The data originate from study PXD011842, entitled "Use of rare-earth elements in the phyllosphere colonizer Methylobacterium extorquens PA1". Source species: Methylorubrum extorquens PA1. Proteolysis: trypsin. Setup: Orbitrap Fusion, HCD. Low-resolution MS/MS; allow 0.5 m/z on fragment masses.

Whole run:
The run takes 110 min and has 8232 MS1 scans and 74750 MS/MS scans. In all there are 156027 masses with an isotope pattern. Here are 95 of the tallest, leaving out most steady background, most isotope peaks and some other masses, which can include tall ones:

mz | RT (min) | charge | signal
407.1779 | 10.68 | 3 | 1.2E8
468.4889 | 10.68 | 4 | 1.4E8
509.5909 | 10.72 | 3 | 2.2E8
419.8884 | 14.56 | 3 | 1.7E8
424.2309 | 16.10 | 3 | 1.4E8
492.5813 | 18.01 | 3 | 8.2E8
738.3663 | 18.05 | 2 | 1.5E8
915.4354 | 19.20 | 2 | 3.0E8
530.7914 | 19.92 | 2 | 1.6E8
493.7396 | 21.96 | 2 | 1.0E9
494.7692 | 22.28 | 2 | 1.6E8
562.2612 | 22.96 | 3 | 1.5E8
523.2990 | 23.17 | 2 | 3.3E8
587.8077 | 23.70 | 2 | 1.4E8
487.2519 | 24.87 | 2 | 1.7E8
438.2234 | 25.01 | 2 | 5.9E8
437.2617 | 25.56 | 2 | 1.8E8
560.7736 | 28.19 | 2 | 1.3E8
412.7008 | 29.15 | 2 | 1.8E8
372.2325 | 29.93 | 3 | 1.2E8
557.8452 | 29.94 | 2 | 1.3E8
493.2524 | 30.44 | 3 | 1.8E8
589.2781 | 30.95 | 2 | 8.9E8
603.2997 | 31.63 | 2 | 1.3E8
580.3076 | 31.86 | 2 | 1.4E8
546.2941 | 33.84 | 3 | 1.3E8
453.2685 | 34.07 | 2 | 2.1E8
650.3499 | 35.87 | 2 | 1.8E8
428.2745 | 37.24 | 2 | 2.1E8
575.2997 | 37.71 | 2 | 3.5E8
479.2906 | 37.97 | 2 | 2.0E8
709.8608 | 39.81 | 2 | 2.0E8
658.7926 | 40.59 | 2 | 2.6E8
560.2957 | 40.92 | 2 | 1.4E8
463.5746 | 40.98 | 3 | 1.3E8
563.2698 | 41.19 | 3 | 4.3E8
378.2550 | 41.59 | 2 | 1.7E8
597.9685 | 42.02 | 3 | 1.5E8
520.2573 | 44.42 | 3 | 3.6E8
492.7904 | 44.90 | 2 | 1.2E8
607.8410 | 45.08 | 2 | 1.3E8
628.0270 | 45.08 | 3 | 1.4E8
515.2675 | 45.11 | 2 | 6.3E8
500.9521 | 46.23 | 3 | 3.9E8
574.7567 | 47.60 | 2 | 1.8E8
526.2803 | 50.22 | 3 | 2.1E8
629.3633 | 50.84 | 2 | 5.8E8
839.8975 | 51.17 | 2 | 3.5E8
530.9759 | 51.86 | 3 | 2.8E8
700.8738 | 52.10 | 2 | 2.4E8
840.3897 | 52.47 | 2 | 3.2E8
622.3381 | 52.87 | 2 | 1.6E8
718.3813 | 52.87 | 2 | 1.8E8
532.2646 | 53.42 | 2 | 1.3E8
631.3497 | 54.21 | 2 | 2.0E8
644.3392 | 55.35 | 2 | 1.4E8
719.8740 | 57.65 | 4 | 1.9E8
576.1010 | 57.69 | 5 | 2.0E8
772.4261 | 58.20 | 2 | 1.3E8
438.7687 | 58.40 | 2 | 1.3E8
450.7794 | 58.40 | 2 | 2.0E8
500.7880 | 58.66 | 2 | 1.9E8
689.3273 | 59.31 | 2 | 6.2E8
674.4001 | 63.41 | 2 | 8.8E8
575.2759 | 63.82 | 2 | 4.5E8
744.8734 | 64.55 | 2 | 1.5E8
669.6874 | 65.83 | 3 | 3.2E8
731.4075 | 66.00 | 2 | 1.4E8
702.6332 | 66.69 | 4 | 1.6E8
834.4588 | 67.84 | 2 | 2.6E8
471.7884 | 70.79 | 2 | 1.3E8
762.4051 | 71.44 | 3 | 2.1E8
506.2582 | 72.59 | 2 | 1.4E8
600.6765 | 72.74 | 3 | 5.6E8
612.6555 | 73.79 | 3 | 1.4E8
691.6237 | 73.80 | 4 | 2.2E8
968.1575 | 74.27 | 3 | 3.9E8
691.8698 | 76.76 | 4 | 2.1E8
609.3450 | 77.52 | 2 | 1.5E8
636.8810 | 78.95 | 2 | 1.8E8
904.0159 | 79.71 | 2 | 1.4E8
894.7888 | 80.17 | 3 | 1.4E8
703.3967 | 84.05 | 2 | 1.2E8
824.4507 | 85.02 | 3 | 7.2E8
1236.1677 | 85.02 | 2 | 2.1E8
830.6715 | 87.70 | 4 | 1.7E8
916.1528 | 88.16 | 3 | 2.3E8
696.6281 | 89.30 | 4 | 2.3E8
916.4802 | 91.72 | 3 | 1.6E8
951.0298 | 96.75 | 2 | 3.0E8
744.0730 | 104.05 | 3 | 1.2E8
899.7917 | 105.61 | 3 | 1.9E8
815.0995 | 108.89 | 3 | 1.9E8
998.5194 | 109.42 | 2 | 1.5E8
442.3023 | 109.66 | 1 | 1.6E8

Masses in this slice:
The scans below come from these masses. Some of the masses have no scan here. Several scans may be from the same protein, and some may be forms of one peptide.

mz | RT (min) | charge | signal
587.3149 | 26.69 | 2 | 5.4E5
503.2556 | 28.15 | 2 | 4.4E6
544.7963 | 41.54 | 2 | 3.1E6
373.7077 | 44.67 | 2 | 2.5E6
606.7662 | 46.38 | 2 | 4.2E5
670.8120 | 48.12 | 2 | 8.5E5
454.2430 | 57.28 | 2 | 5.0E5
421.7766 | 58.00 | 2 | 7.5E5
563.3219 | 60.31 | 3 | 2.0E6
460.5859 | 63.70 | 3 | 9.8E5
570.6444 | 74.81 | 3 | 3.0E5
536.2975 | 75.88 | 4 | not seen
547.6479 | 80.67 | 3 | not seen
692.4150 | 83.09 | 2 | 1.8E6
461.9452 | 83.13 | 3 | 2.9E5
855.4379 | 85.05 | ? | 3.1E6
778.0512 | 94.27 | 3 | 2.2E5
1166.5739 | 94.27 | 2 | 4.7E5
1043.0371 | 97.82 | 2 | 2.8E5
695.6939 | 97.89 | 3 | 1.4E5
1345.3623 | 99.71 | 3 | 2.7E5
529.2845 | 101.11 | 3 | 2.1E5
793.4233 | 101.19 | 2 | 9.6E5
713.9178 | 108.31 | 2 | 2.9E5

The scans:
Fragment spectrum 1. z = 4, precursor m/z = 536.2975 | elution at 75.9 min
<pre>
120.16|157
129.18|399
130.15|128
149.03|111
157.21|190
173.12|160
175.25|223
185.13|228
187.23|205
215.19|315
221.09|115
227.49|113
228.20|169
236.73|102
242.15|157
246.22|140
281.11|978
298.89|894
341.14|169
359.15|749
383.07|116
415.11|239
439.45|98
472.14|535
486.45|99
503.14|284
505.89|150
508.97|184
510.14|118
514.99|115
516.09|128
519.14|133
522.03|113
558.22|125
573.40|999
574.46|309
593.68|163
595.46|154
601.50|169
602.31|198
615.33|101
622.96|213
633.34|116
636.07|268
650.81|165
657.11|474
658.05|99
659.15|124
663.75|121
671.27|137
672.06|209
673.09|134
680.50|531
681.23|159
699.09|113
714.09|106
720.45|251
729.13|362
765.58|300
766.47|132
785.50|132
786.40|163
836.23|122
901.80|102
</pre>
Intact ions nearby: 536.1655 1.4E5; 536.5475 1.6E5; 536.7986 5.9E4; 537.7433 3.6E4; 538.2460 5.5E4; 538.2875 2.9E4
Candidate: [+43.0058]-LALDTHKDHLGDPLTILAR
Assignment confidence: likely
Other contenders: LALDTHK[+43.0058]DHLGDPLTILAR (long shot)
The peaks do not settle the modification site.
Protein: Nicotinate-nucleotide--dimethylbenzimidazole phosphoribosyltransferase (cobU, A0A2N9AX16, Methylorubrum extorquens), if the peptide is right
Peaks accounted for (best match): {"129.18": "a1", "157.21": "b1 or y1-H2O", "175.25": "y1", "228.20": "b2 or y2-H2O", "246.22": "y2", "341.14": "b3 or y3-H2O", "359.15": "y3", "472.14": "y4", "573.40": "y5", "574.46": "y5 M+1", "622.96": "b11²⁺", "680.50": "b12²⁺", "729.13": "b13²⁺", "785.50": "b14²⁺", "836.23": "b15²⁺", "901.80": "y16²⁺"}

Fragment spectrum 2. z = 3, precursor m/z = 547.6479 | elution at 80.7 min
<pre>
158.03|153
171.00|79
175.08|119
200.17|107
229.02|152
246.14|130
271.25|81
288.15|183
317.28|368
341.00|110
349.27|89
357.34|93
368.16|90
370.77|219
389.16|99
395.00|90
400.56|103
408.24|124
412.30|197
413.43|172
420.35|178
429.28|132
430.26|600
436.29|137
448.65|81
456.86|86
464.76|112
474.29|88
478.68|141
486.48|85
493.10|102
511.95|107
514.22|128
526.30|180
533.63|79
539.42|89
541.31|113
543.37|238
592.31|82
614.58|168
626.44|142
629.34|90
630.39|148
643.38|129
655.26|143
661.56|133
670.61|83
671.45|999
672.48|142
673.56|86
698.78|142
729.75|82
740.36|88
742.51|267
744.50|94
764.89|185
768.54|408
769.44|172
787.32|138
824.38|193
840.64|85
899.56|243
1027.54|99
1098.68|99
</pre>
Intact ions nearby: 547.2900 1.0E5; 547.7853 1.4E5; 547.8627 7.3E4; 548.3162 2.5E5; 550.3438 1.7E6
Candidate: LGGREIAAMAGAILAAR
Assignment confidence: near certain
Other contenders: none found
Protein: Nicotinate-nucleotide--dimethylbenzimidazole phosphoribosyltransferase (cobU, A0A2N9AX16, Methylorubrum extorquens)
Peaks accounted for: {"171.00": "b2", "175.08": "y1", "200.17": "a3", "246.14": "y2", "317.28": "y3", "349.27": "b7²⁺", "412.30": "y4-H2O", "430.26": "y4", "543.37": "y5", "614.58": "y6", "626.44": "b6", "629.34": "y13²⁺", "671.45": "y7", "672.48": "y7 M+1", "742.51": "y8", "768.54": "b8", "769.44": "b8 M+1", "899.56": "b9", "1027.54": "b11", "1098.68": "b12"}

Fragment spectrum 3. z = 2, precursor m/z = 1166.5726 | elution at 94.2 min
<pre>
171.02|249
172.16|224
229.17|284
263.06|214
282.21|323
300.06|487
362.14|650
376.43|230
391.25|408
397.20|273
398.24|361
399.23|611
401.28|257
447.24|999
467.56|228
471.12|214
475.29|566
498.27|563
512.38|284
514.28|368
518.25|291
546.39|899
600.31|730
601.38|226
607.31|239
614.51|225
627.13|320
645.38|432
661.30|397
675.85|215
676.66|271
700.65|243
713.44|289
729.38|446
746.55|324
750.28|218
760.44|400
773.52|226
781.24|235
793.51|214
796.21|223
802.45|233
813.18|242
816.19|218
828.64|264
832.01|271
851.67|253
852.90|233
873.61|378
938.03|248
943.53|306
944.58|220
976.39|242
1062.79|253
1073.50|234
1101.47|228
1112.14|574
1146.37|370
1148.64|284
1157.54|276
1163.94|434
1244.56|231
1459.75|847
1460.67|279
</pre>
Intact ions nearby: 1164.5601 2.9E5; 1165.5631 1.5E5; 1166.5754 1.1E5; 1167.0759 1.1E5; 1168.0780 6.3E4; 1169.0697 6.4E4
Candidate: VFDLAVDLPTGDIC[+57.0215]SGPALDEK
Assignment confidence: very likely
Other contenders: none found
Protein: Nicotinate-nucleotide--dimethylbenzimidazole phosphoribosyltransferase (cobU, A0A2N9AX16, Methylorubrum extorquens)
Peaks accounted for: {"229.17": "b2-H2O", "362.14": "b3", "391.25": "y3", "475.29": "b4", "518.25": "a5", "546.39": "b5", "645.38": "b6", "729.38": "y7", "760.44": "b7", "873.61": "b8", "976.39": "y9", "1157.54": "prec-H2O²⁺", "1244.56": "y12-NH3", "1459.75": "y14", "1460.67": "y14 M+1"}

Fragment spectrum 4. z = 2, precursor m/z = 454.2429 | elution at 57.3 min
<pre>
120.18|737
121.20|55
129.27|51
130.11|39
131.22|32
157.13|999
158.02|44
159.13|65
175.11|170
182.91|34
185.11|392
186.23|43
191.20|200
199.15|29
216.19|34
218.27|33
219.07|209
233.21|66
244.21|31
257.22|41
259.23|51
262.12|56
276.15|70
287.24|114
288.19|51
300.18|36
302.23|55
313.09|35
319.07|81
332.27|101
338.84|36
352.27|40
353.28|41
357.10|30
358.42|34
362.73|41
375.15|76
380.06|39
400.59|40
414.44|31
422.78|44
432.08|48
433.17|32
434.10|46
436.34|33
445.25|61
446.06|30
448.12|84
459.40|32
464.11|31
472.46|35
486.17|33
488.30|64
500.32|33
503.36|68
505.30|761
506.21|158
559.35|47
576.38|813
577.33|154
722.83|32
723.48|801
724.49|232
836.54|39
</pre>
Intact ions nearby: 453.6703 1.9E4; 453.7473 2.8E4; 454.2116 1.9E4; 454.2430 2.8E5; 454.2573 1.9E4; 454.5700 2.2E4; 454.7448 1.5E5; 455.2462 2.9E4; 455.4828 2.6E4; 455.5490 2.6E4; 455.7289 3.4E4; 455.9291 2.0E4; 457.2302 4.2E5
Candidate: ALFAGWSR
Assignment confidence: near certain
Other contenders: none found
Protein: Glycerol kinase (glpK, A9W8T7, Methylorubrum extorquens)
Peaks accounted for: {"120.18": "Imm-F", "157.13": "a2 or y1-H2O", "159.13": "Imm-W", "175.11": "y1", "185.11": "b2", "262.12": "y2", "332.27": "b3", "448.12": "y3", "488.30": "y4-NH3", "505.30": "y4", "506.21": "y4 M+1", "559.35": "y5-NH3", "576.38": "y5", "577.33": "y5 M+1", "723.48": "y6", "724.49": "y6 M+1", "836.54": "y7"}

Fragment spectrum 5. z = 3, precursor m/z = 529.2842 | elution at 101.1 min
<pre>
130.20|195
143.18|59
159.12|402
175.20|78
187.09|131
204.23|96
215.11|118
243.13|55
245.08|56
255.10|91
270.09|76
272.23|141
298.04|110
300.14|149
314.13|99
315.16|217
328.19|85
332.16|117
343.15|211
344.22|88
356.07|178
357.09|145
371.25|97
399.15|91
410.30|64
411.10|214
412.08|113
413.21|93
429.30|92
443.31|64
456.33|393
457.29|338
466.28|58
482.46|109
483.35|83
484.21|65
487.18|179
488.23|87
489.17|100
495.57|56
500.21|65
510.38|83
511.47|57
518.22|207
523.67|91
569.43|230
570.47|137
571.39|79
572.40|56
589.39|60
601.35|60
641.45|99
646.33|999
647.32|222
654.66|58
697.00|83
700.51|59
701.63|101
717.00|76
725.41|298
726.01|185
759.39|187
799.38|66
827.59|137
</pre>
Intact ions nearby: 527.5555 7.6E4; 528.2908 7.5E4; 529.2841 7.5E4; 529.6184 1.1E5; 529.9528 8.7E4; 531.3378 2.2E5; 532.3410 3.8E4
Candidate: LEGLVEWLGAWQGK
Assignment confidence: near certain
Other contenders: none found
Protein: Nicotinate-nucleotide--dimethylbenzimidazole phosphoribosyltransferase (cobU, A0A2N9AX16, Methylorubrum extorquens)
Peaks accounted for: {"159.12": "Imm-W", "187.09": "y2-NH3", "204.23": "y2", "215.11": "a2", "243.13": "b2", "272.23": "a3", "300.14": "b3", "314.13": "y3-H2O", "315.16": "y3-NH3", "332.16": "y3", "500.21": "y4-H2O", "518.22": "y4", "589.39": "y5", "641.45": "b6", "646.33": "y6", "647.32": "y6 M+1", "759.39": "y7"}

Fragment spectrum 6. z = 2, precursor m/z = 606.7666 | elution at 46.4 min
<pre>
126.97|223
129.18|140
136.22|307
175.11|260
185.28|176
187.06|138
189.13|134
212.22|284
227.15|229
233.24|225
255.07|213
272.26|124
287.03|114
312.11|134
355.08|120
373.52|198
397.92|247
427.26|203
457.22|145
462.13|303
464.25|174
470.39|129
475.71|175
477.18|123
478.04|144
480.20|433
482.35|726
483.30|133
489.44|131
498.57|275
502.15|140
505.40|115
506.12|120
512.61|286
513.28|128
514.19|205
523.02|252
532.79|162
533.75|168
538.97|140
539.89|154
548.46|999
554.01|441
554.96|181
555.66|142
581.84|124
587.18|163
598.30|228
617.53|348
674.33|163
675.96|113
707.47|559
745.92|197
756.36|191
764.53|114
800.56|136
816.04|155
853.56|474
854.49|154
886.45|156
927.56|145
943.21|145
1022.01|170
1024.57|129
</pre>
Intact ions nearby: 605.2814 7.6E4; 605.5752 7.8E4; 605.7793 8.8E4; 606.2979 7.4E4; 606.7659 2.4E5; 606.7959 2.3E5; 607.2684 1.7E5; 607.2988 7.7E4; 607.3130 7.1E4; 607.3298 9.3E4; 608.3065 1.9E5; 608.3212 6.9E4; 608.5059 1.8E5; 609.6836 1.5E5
Candidate: unidentified

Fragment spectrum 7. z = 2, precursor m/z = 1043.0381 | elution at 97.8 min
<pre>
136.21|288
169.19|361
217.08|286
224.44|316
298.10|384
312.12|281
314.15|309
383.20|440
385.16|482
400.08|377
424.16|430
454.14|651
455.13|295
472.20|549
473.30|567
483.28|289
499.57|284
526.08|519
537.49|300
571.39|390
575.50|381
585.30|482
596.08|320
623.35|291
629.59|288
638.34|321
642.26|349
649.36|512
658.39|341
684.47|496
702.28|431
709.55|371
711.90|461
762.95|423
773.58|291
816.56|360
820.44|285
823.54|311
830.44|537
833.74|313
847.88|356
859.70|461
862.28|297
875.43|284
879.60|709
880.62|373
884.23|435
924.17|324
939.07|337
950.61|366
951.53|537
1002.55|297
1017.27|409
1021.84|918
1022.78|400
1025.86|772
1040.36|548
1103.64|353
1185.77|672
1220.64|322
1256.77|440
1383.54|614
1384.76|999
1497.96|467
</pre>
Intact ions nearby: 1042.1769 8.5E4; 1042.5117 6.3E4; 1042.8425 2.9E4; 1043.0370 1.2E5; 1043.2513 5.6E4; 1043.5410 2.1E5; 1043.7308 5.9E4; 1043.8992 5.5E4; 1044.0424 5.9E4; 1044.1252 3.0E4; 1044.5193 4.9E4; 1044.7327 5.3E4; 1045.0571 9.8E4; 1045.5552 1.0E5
Candidate: VSETTALGAAYAAGLATGFWK
Assignment confidence: very likely
Other contenders: none found
Protein: Glycerol kinase (glpK, A9W8T7, Methylorubrum extorquens)
Peaks accounted for: {"136.21": "Imm-Y", "169.19": "b2-H2O", "298.10": "b3-H2O", "537.49": "y4", "638.34": "y5", "684.47": "b7-H2O", "702.28": "b7", "709.55": "y6", "830.44": "b9", "862.28": "y8-NH3", "879.60": "y8", "880.62": "y8 M+1", "950.61": "y9", "1021.84": "y10", "1022.78": "y10 M+1", "1383.54": "y14"}

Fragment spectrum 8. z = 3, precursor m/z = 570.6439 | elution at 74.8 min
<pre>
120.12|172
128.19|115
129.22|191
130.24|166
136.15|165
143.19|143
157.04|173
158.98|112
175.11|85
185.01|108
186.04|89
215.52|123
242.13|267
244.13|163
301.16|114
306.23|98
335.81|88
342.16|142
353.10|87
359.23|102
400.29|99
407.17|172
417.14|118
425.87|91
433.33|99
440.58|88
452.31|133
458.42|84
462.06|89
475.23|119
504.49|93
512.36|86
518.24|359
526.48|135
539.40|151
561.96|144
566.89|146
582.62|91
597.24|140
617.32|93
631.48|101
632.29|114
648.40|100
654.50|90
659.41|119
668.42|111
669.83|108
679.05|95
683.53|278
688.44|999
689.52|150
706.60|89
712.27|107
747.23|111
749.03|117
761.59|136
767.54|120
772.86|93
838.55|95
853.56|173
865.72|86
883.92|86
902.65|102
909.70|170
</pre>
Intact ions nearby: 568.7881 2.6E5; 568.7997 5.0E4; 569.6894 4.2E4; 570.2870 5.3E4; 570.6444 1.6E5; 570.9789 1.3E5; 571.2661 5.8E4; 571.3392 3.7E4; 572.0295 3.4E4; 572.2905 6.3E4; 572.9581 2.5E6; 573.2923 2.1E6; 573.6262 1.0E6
Candidate: AGLAPEDLAAIGITNQR
Assignment confidence: near certain
Other contenders: none found
Protein: Glycerol kinase (glpK, A9W8T7, Methylorubrum extorquens)
Peaks accounted for: {"129.22": "b2", "400.29": "y3-NH3", "518.24": "y4", "539.40": "b6", "631.48": "y5", "654.50": "b7", "688.44": "y6", "689.52": "y6 M+1", "767.54": "b8", "838.55": "b9"}

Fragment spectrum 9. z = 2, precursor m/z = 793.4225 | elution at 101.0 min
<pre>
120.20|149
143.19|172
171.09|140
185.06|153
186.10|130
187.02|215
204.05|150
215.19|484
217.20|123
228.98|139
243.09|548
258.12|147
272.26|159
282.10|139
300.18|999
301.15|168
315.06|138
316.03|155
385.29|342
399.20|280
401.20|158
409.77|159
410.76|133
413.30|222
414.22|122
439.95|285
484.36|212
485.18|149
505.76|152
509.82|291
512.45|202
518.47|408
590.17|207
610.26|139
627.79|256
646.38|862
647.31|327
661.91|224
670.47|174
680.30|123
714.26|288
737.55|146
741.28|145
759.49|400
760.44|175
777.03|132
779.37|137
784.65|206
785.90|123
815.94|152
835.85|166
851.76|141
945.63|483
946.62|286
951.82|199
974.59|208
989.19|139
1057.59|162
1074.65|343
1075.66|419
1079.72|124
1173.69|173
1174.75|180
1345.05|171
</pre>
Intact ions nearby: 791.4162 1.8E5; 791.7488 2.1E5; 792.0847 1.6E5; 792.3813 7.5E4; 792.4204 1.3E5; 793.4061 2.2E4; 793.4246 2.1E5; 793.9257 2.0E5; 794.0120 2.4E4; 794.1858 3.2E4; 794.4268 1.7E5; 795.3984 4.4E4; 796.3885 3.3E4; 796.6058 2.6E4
Same neutral mass as scan 5, in a different charge state and at about the same time. The peaks in common include scan 5's b2, b3, y4, y6 and y7.
Candidate: LEGLVEWLGAWQGK
Assignment confidence: near certain
Other contenders: none found
Protein: Nicotinate-nucleotide--dimethylbenzimidazole phosphoribosyltransferase (cobU, A0A2N9AX16, Methylorubrum extorquens)
Peaks accounted for: {"215.19": "a2", "243.09": "b2", "272.26": "a3", "300.18": "b3", "385.29": "a4", "413.30": "b4", "484.36": "a5", "512.45": "b5", "518.47": "y4", "646.38": "y6", "647.31": "y6 M+1", "759.49": "y7", "760.44": "y7 M+1", "784.65": "prec-H2O²⁺", "945.63": "y8", "946.62": "y8 M+1", "1057.59": "y9-NH3", "1074.65": "y9", "1173.69": "y10"}

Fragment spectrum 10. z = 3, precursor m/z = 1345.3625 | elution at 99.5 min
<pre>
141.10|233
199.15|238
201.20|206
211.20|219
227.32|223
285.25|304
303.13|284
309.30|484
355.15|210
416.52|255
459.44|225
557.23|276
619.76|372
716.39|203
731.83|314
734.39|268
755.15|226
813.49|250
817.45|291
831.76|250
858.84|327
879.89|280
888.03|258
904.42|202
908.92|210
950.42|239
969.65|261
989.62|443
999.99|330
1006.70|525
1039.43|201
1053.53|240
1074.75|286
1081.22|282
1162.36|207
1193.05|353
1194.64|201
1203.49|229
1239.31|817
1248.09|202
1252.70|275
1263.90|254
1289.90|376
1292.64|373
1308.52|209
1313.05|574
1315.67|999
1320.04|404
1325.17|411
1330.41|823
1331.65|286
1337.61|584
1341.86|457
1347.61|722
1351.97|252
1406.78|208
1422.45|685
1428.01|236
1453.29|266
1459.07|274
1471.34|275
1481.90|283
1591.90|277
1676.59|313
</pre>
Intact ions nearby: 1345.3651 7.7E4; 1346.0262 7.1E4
Candidate: unidentified

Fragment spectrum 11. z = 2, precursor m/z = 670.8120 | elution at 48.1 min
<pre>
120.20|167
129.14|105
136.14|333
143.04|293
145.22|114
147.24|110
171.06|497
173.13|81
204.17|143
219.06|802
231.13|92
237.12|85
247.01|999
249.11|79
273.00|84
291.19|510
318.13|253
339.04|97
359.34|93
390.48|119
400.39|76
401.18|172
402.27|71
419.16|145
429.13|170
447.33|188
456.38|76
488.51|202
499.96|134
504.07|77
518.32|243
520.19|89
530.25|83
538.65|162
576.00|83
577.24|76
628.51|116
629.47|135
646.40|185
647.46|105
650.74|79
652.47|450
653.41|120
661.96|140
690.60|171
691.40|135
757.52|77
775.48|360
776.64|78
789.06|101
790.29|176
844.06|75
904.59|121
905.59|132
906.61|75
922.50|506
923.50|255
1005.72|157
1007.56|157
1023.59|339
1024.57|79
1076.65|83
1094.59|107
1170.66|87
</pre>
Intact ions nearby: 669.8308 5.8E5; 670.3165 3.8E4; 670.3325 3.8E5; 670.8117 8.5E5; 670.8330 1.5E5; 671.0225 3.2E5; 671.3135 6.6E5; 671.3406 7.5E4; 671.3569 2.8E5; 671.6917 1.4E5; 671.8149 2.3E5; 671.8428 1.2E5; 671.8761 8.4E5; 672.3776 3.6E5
Candidate: DMATFEQAGVSGK
Assignment confidence: near certain
Other contenders: none found
Protein: Nicotinate-nucleotide--dimethylbenzimidazole phosphoribosyltransferase (cobU, A0A2N9AX16, Methylorubrum extorquens)
Peaks accounted for: {"120.20": "Imm-F", "129.14": "y1-H2O", "147.24": "y1", "204.17": "y2", "219.06": "a2", "247.01": "b2", "291.19": "y3", "318.13": "b3", "401.18": "b4-H2O", "419.16": "b4", "447.33": "y5", "518.32": "y6", "646.40": "y7", "661.96": "prec-H2O²⁺", "757.52": "y8-H2O", "775.48": "y8", "776.64": "y8 M+1", "922.50": "y9", "923.50": "y9 M+1", "1023.59": "y10", "1024.57": "y10 M+1", "1094.59": "y11"}

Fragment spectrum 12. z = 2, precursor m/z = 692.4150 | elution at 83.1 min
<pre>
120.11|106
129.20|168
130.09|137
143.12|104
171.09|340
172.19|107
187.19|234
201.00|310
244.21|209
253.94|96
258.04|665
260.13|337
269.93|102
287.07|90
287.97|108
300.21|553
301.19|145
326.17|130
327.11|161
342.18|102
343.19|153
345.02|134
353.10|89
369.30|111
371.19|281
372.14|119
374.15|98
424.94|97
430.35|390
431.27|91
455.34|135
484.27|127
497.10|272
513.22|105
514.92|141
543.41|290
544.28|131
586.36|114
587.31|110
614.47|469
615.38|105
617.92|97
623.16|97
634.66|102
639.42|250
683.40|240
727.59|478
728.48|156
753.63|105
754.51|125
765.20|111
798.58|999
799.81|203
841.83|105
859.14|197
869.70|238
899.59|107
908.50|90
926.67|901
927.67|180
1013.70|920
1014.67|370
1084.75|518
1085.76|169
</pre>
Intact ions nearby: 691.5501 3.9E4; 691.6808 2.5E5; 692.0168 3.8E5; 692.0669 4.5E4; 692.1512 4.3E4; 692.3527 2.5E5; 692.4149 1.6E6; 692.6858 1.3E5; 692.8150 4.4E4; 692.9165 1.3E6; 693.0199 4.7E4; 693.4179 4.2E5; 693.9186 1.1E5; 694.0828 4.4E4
Candidate: LGEASGAALALGLLK
Assignment confidence: near certain
Other contenders: none found
Protein: Nicotinate-nucleotide--dimethylbenzimidazole phosphoribosyltransferase (cobU, A0A2N9AX16, Methylorubrum extorquens)
Peaks accounted for: {"129.20": "y1-H2O", "143.12": "a2", "171.09": "b2", "260.13": "y2", "300.21": "b3", "343.19": "a4", "371.19": "b4", "430.35": "y4", "431.27": "y4 M+1", "543.41": "y5", "544.28": "y5 M+1", "586.36": "b7", "614.47": "y6", "615.38": "y6 M+1", "639.42": "b8-H2O", "683.40": "prec-H2O²⁺", "727.59": "y7", "728.48": "y7 M+1", "798.58": "y8", "869.70": "y9", "926.67": "y10", "927.67": "y10 M+1", "1013.70": "y11", "1014.67": "y11 M+1", "1084.75": "y12", "1085.76": "y12 M+1"}

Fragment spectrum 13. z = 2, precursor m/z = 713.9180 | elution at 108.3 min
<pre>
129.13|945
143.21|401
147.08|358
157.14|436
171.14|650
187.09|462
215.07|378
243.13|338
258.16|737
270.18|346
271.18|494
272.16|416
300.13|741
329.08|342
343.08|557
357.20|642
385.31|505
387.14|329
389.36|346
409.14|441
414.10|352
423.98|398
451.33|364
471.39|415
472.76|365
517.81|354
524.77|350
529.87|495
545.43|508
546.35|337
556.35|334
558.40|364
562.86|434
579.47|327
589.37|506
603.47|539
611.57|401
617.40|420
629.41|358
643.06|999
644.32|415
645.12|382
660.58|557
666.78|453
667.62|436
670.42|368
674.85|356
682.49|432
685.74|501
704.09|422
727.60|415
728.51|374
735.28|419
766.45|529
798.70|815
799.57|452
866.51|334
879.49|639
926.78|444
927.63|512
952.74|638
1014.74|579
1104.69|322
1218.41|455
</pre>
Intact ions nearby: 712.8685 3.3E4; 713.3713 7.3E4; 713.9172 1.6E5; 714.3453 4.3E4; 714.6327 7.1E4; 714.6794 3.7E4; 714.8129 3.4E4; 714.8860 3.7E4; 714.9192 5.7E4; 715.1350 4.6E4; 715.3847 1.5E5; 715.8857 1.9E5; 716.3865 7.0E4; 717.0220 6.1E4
Against scan 12, the neutral mass is about 43.01 Da heavier. The peaks in common include that scan's y7, y8 and y10. Shifted by that mass: that scan's b3 to 343.08, b4 to 414.10, b7 to 629.41.
Candidate: [+43.0058]-LGEASGAALALGLLK
Assignment confidence: very likely
Other contenders: none found
Protein: Nicotinate-nucleotide--dimethylbenzimidazole phosphoribosyltransferase (cobU, A0A2N9AX16, Methylorubrum extorquens)
Peaks accounted for: {"129.13": "a1 or y1-H2O", "147.08": "y1", "157.14": "b1", "343.08": "b3", "414.10": "b4", "558.40": "b6", "629.41": "b7", "727.60": "y7", "798.70": "y8", "799.57": "y8 M+1", "926.78": "y10"}

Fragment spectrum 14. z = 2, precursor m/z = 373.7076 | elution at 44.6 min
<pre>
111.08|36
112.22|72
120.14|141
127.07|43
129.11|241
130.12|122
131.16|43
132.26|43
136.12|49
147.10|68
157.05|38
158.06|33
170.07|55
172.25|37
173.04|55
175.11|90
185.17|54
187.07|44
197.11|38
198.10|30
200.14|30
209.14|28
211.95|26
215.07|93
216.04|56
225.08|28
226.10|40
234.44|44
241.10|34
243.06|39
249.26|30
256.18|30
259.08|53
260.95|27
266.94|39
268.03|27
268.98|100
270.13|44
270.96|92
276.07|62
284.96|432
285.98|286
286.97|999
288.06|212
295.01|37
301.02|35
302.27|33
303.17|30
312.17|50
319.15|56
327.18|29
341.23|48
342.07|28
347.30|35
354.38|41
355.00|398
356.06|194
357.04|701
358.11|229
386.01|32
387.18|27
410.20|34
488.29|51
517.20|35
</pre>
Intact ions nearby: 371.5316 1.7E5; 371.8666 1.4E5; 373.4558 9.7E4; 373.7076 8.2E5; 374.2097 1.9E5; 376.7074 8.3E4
Candidate: none found

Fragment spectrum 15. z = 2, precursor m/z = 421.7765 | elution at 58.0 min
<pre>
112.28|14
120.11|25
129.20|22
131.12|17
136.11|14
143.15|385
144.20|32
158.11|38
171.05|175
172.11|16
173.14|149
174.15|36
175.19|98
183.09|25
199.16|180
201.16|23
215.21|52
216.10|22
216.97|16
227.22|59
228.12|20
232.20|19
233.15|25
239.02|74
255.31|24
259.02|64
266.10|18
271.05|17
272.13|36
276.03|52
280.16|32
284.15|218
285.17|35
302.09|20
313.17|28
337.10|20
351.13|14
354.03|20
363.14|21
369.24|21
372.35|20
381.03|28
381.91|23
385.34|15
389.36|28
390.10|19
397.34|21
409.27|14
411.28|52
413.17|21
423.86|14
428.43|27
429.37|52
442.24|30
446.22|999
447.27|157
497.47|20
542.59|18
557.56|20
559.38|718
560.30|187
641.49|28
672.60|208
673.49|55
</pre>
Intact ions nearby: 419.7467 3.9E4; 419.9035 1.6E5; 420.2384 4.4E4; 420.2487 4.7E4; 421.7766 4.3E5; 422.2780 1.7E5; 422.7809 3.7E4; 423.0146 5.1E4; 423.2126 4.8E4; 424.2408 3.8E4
Candidate: GLIIGLTR
Assignment confidence: near certain
Other contenders: none found
Protein: Glycerol kinase (glpK, A9W8T7, Methylorubrum extorquens)
Peaks accounted for: {"143.15": "a2", "158.11": "y1-NH3", "171.05": "b2", "175.19": "y1", "276.03": "y2", "284.15": "b3", "389.36": "y3", "397.34": "b4", "446.22": "y4", "447.27": "y4 M+1", "559.38": "y5", "560.30": "y5 M+1", "672.60": "y6", "673.49": "y6 M+1"}

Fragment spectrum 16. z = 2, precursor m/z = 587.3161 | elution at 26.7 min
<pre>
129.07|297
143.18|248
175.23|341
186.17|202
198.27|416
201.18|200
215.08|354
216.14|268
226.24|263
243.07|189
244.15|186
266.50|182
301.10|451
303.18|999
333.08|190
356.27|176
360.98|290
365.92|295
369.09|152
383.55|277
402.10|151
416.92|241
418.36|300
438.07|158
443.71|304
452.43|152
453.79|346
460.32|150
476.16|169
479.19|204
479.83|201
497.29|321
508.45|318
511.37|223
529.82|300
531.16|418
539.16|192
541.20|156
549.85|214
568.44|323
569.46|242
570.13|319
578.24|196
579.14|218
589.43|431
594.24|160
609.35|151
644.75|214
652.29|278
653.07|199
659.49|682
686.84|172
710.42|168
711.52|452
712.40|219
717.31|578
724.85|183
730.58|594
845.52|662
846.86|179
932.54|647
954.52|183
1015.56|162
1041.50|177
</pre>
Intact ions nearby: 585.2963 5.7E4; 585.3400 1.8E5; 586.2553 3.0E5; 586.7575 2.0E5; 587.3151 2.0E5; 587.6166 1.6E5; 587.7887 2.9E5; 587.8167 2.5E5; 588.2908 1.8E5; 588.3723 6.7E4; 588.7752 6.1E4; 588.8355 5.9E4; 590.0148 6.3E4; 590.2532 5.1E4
Candidate: GTGLDAAGLDRK
Assignment confidence: near certain
Other contenders: none found
Protein: a variant or close relative of Nicotinate-nucleotide--dimethylbenzimidazole phosphoribosyltransferase (cobU, A0A2N9AX16, Methylorubrum extorquens)
Peaks accounted for: {"129.07": "y1-H2O", "198.27": "b3-H2O", "303.18": "y2", "365.92": "y7²⁺", "418.36": "y3", "479.83": "y9²⁺", "497.29": "b6-H2O", "508.45": "y10²⁺", "531.16": "y4", "578.24": "prec-H2O²⁺", "659.49": "y6", "730.58": "y7", "845.52": "y8", "1015.56": "y10"}

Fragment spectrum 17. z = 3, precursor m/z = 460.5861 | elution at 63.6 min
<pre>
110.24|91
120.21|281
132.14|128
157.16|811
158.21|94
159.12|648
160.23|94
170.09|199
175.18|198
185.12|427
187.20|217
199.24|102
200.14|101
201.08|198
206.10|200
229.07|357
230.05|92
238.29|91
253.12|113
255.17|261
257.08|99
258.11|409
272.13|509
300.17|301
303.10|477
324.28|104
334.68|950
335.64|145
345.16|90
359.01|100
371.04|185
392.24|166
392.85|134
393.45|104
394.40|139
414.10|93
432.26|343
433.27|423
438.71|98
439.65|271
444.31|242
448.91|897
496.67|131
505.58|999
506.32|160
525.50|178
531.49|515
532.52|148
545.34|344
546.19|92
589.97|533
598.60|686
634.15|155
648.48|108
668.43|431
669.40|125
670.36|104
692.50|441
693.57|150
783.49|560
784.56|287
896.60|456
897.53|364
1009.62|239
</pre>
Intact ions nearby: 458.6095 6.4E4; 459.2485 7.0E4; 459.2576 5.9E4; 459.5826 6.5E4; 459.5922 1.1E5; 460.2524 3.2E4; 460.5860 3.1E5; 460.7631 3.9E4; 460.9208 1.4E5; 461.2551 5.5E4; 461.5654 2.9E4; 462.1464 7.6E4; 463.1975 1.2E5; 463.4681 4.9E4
Candidate: LAWLLDHVEGAR
Assignment confidence: near certain
Other contenders: none found
Protein: Glycerol kinase (glpK, A9W8T7, Methylorubrum extorquens)
Peaks accounted for: {"110.24": "Imm-H", "157.16": "a2 or y1-H2O", "159.12": "Imm-W", "175.18": "y1", "185.12": "b2", "303.10": "y3", "334.68": "y6²⁺", "392.24": "y7²⁺", "432.26": "y4", "448.91": "y8²⁺", "505.58": "y9²⁺", "531.49": "y5", "532.52": "y5 M+1", "598.60": "y10²⁺", "634.15": "y11²⁺", "668.43": "y6", "669.40": "y6 M+1", "783.49": "y7", "784.56": "y7 M+1", "896.60": "y8", "1009.62": "y9"}

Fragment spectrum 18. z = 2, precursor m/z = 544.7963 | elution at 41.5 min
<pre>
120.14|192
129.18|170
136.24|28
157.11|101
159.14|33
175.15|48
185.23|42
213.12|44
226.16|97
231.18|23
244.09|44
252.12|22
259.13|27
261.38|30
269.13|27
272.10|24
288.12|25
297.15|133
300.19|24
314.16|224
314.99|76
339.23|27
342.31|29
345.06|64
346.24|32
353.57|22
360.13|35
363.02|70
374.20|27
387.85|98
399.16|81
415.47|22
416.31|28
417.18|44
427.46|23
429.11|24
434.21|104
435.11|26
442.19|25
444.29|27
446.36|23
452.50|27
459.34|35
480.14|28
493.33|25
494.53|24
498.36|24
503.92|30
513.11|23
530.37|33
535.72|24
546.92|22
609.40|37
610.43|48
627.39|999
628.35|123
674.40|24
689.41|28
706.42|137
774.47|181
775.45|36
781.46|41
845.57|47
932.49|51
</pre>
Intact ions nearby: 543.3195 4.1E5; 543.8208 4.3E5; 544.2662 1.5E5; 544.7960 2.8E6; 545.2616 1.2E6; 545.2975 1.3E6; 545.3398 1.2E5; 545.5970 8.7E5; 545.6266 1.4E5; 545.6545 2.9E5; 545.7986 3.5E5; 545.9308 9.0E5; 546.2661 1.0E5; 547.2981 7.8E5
Candidate: GVSAFPAAVNR
Assignment confidence: near certain
Other contenders: none found
Protein: Nicotinate-nucleotide--dimethylbenzimidazole phosphoribosyltransferase (cobU, A0A2N9AX16, Methylorubrum extorquens)
Peaks accounted for: {"120.14": "Imm-F", "129.18": "a2", "157.11": "b2", "175.15": "y1", "226.16": "b3-H2O", "244.09": "b3", "272.10": "y2-NH3", "297.15": "b4-H2O", "314.16": "y6²⁺", "387.85": "y7²⁺", "434.21": "a5", "444.29": "b5-H2O", "459.34": "y4", "530.37": "y5", "609.40": "y6-H2O", "610.43": "y6-NH3", "627.39": "y6", "628.35": "y6 M+1", "774.47": "y7", "775.45": "y7 M+1", "932.49": "y9"}

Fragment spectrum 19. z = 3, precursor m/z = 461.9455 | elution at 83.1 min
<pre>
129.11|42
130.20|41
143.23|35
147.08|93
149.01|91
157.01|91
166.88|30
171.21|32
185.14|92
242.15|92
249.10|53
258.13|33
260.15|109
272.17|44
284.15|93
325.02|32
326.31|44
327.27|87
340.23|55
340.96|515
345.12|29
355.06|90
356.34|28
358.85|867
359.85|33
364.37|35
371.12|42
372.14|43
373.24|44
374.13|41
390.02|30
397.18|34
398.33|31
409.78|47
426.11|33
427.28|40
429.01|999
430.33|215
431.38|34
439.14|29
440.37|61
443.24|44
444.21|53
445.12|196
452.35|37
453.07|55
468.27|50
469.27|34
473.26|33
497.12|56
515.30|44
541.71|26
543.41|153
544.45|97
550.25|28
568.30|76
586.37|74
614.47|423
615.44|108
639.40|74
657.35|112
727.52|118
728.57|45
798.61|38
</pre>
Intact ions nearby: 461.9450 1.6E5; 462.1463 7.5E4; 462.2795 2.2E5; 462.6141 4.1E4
The same neutral mass as scan 12, in a different charge state and at about the same time. Shared peaks include scan 12's b4, b7, y2, y4, y5, y6, y7 and y8.
Candidate: LGEASGAALALGLLK
Assignment confidence: near certain
Other contenders: none found
Protein: Nicotinate-nucleotide--dimethylbenzimidazole phosphoribosyltransferase (cobU, A0A2N9AX16, Methylorubrum extorquens)
Peaks accounted for: {"129.11": "y1-H2O", "143.23": "a2", "147.08": "y1", "171.21": "b2", "242.15": "y2-H2O", "260.15": "y2", "364.37": "y7²⁺", "371.12": "b4", "373.24": "y3", "430.33": "y4", "431.38": "y4 M+1", "515.30": "b6", "543.41": "y5", "568.30": "b7-H2O", "586.37": "b7", "614.47": "y6", "615.44": "y6 M+1", "657.35": "b8", "727.52": "y7", "728.57": "y7 M+1", "798.61": "y8"}

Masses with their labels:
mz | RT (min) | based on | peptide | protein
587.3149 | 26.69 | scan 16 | GTGLDAAGLDRK | a variant or close relative of cobU
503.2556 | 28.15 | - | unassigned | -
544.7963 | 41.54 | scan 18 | GVSAFPAAVNR | cobU
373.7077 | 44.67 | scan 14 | unassigned | -
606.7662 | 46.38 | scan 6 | unassigned | -
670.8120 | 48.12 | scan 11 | DMATFEQAGVSGK | cobU
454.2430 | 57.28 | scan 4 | ALFAGWSR | glpK
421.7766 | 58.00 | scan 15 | GLIIGLTR | glpK
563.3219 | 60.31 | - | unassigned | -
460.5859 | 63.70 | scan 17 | LAWLLDHVEGAR | glpK
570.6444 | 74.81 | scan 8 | AGLAPEDLAAIGITNQR | glpK
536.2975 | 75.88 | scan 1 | [+43.0058]-LALDTHKDHLGDPLTILAR (uncertain) | cobU, if the peptide is right
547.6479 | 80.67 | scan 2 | LGGREIAAMAGAILAAR | cobU
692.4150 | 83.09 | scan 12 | LGEASGAALALGLLK | cobU
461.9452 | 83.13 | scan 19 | LGEASGAALALGLLK | cobU
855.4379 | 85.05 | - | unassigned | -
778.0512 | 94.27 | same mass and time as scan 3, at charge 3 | VFDLAVDLPTGDIC[+57.0215]SGPALDEK | cobU
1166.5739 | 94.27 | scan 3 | VFDLAVDLPTGDIC[+57.0215]SGPALDEK | cobU
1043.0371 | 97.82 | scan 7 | VSETTALGAAYAAGLATGFWK | glpK
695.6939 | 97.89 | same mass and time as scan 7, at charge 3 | VSETTALGAAYAAGLATGFWK | glpK
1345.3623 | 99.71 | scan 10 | unassigned | -
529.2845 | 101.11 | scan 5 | LEGLVEWLGAWQGK | cobU
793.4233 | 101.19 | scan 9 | LEGLVEWLGAWQGK | cobU
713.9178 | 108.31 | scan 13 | [+43.0058]-LGEASGAALALGLLK | cobU

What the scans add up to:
- Scans 2, 3, 5, 9, 11, 12, 13, 16, 18 and 19: 7 peptides of Nicotinate-nucleotide--dimethylbenzimidazole phosphoribosyltransferase (cobU, A0A2N9AX16, Methylorubrum extorquens) or of its close relatives. Scan 1 may belong here too.
- Scans 4, 7, 8, 15 and 17: 5 peptides of Glycerol kinase (glpK, A9W8T7, Methylorubrum extorquens). These scans cover residues 66-82, 140-151, 362-369, 435-455 and 481-488 of its 501 residues.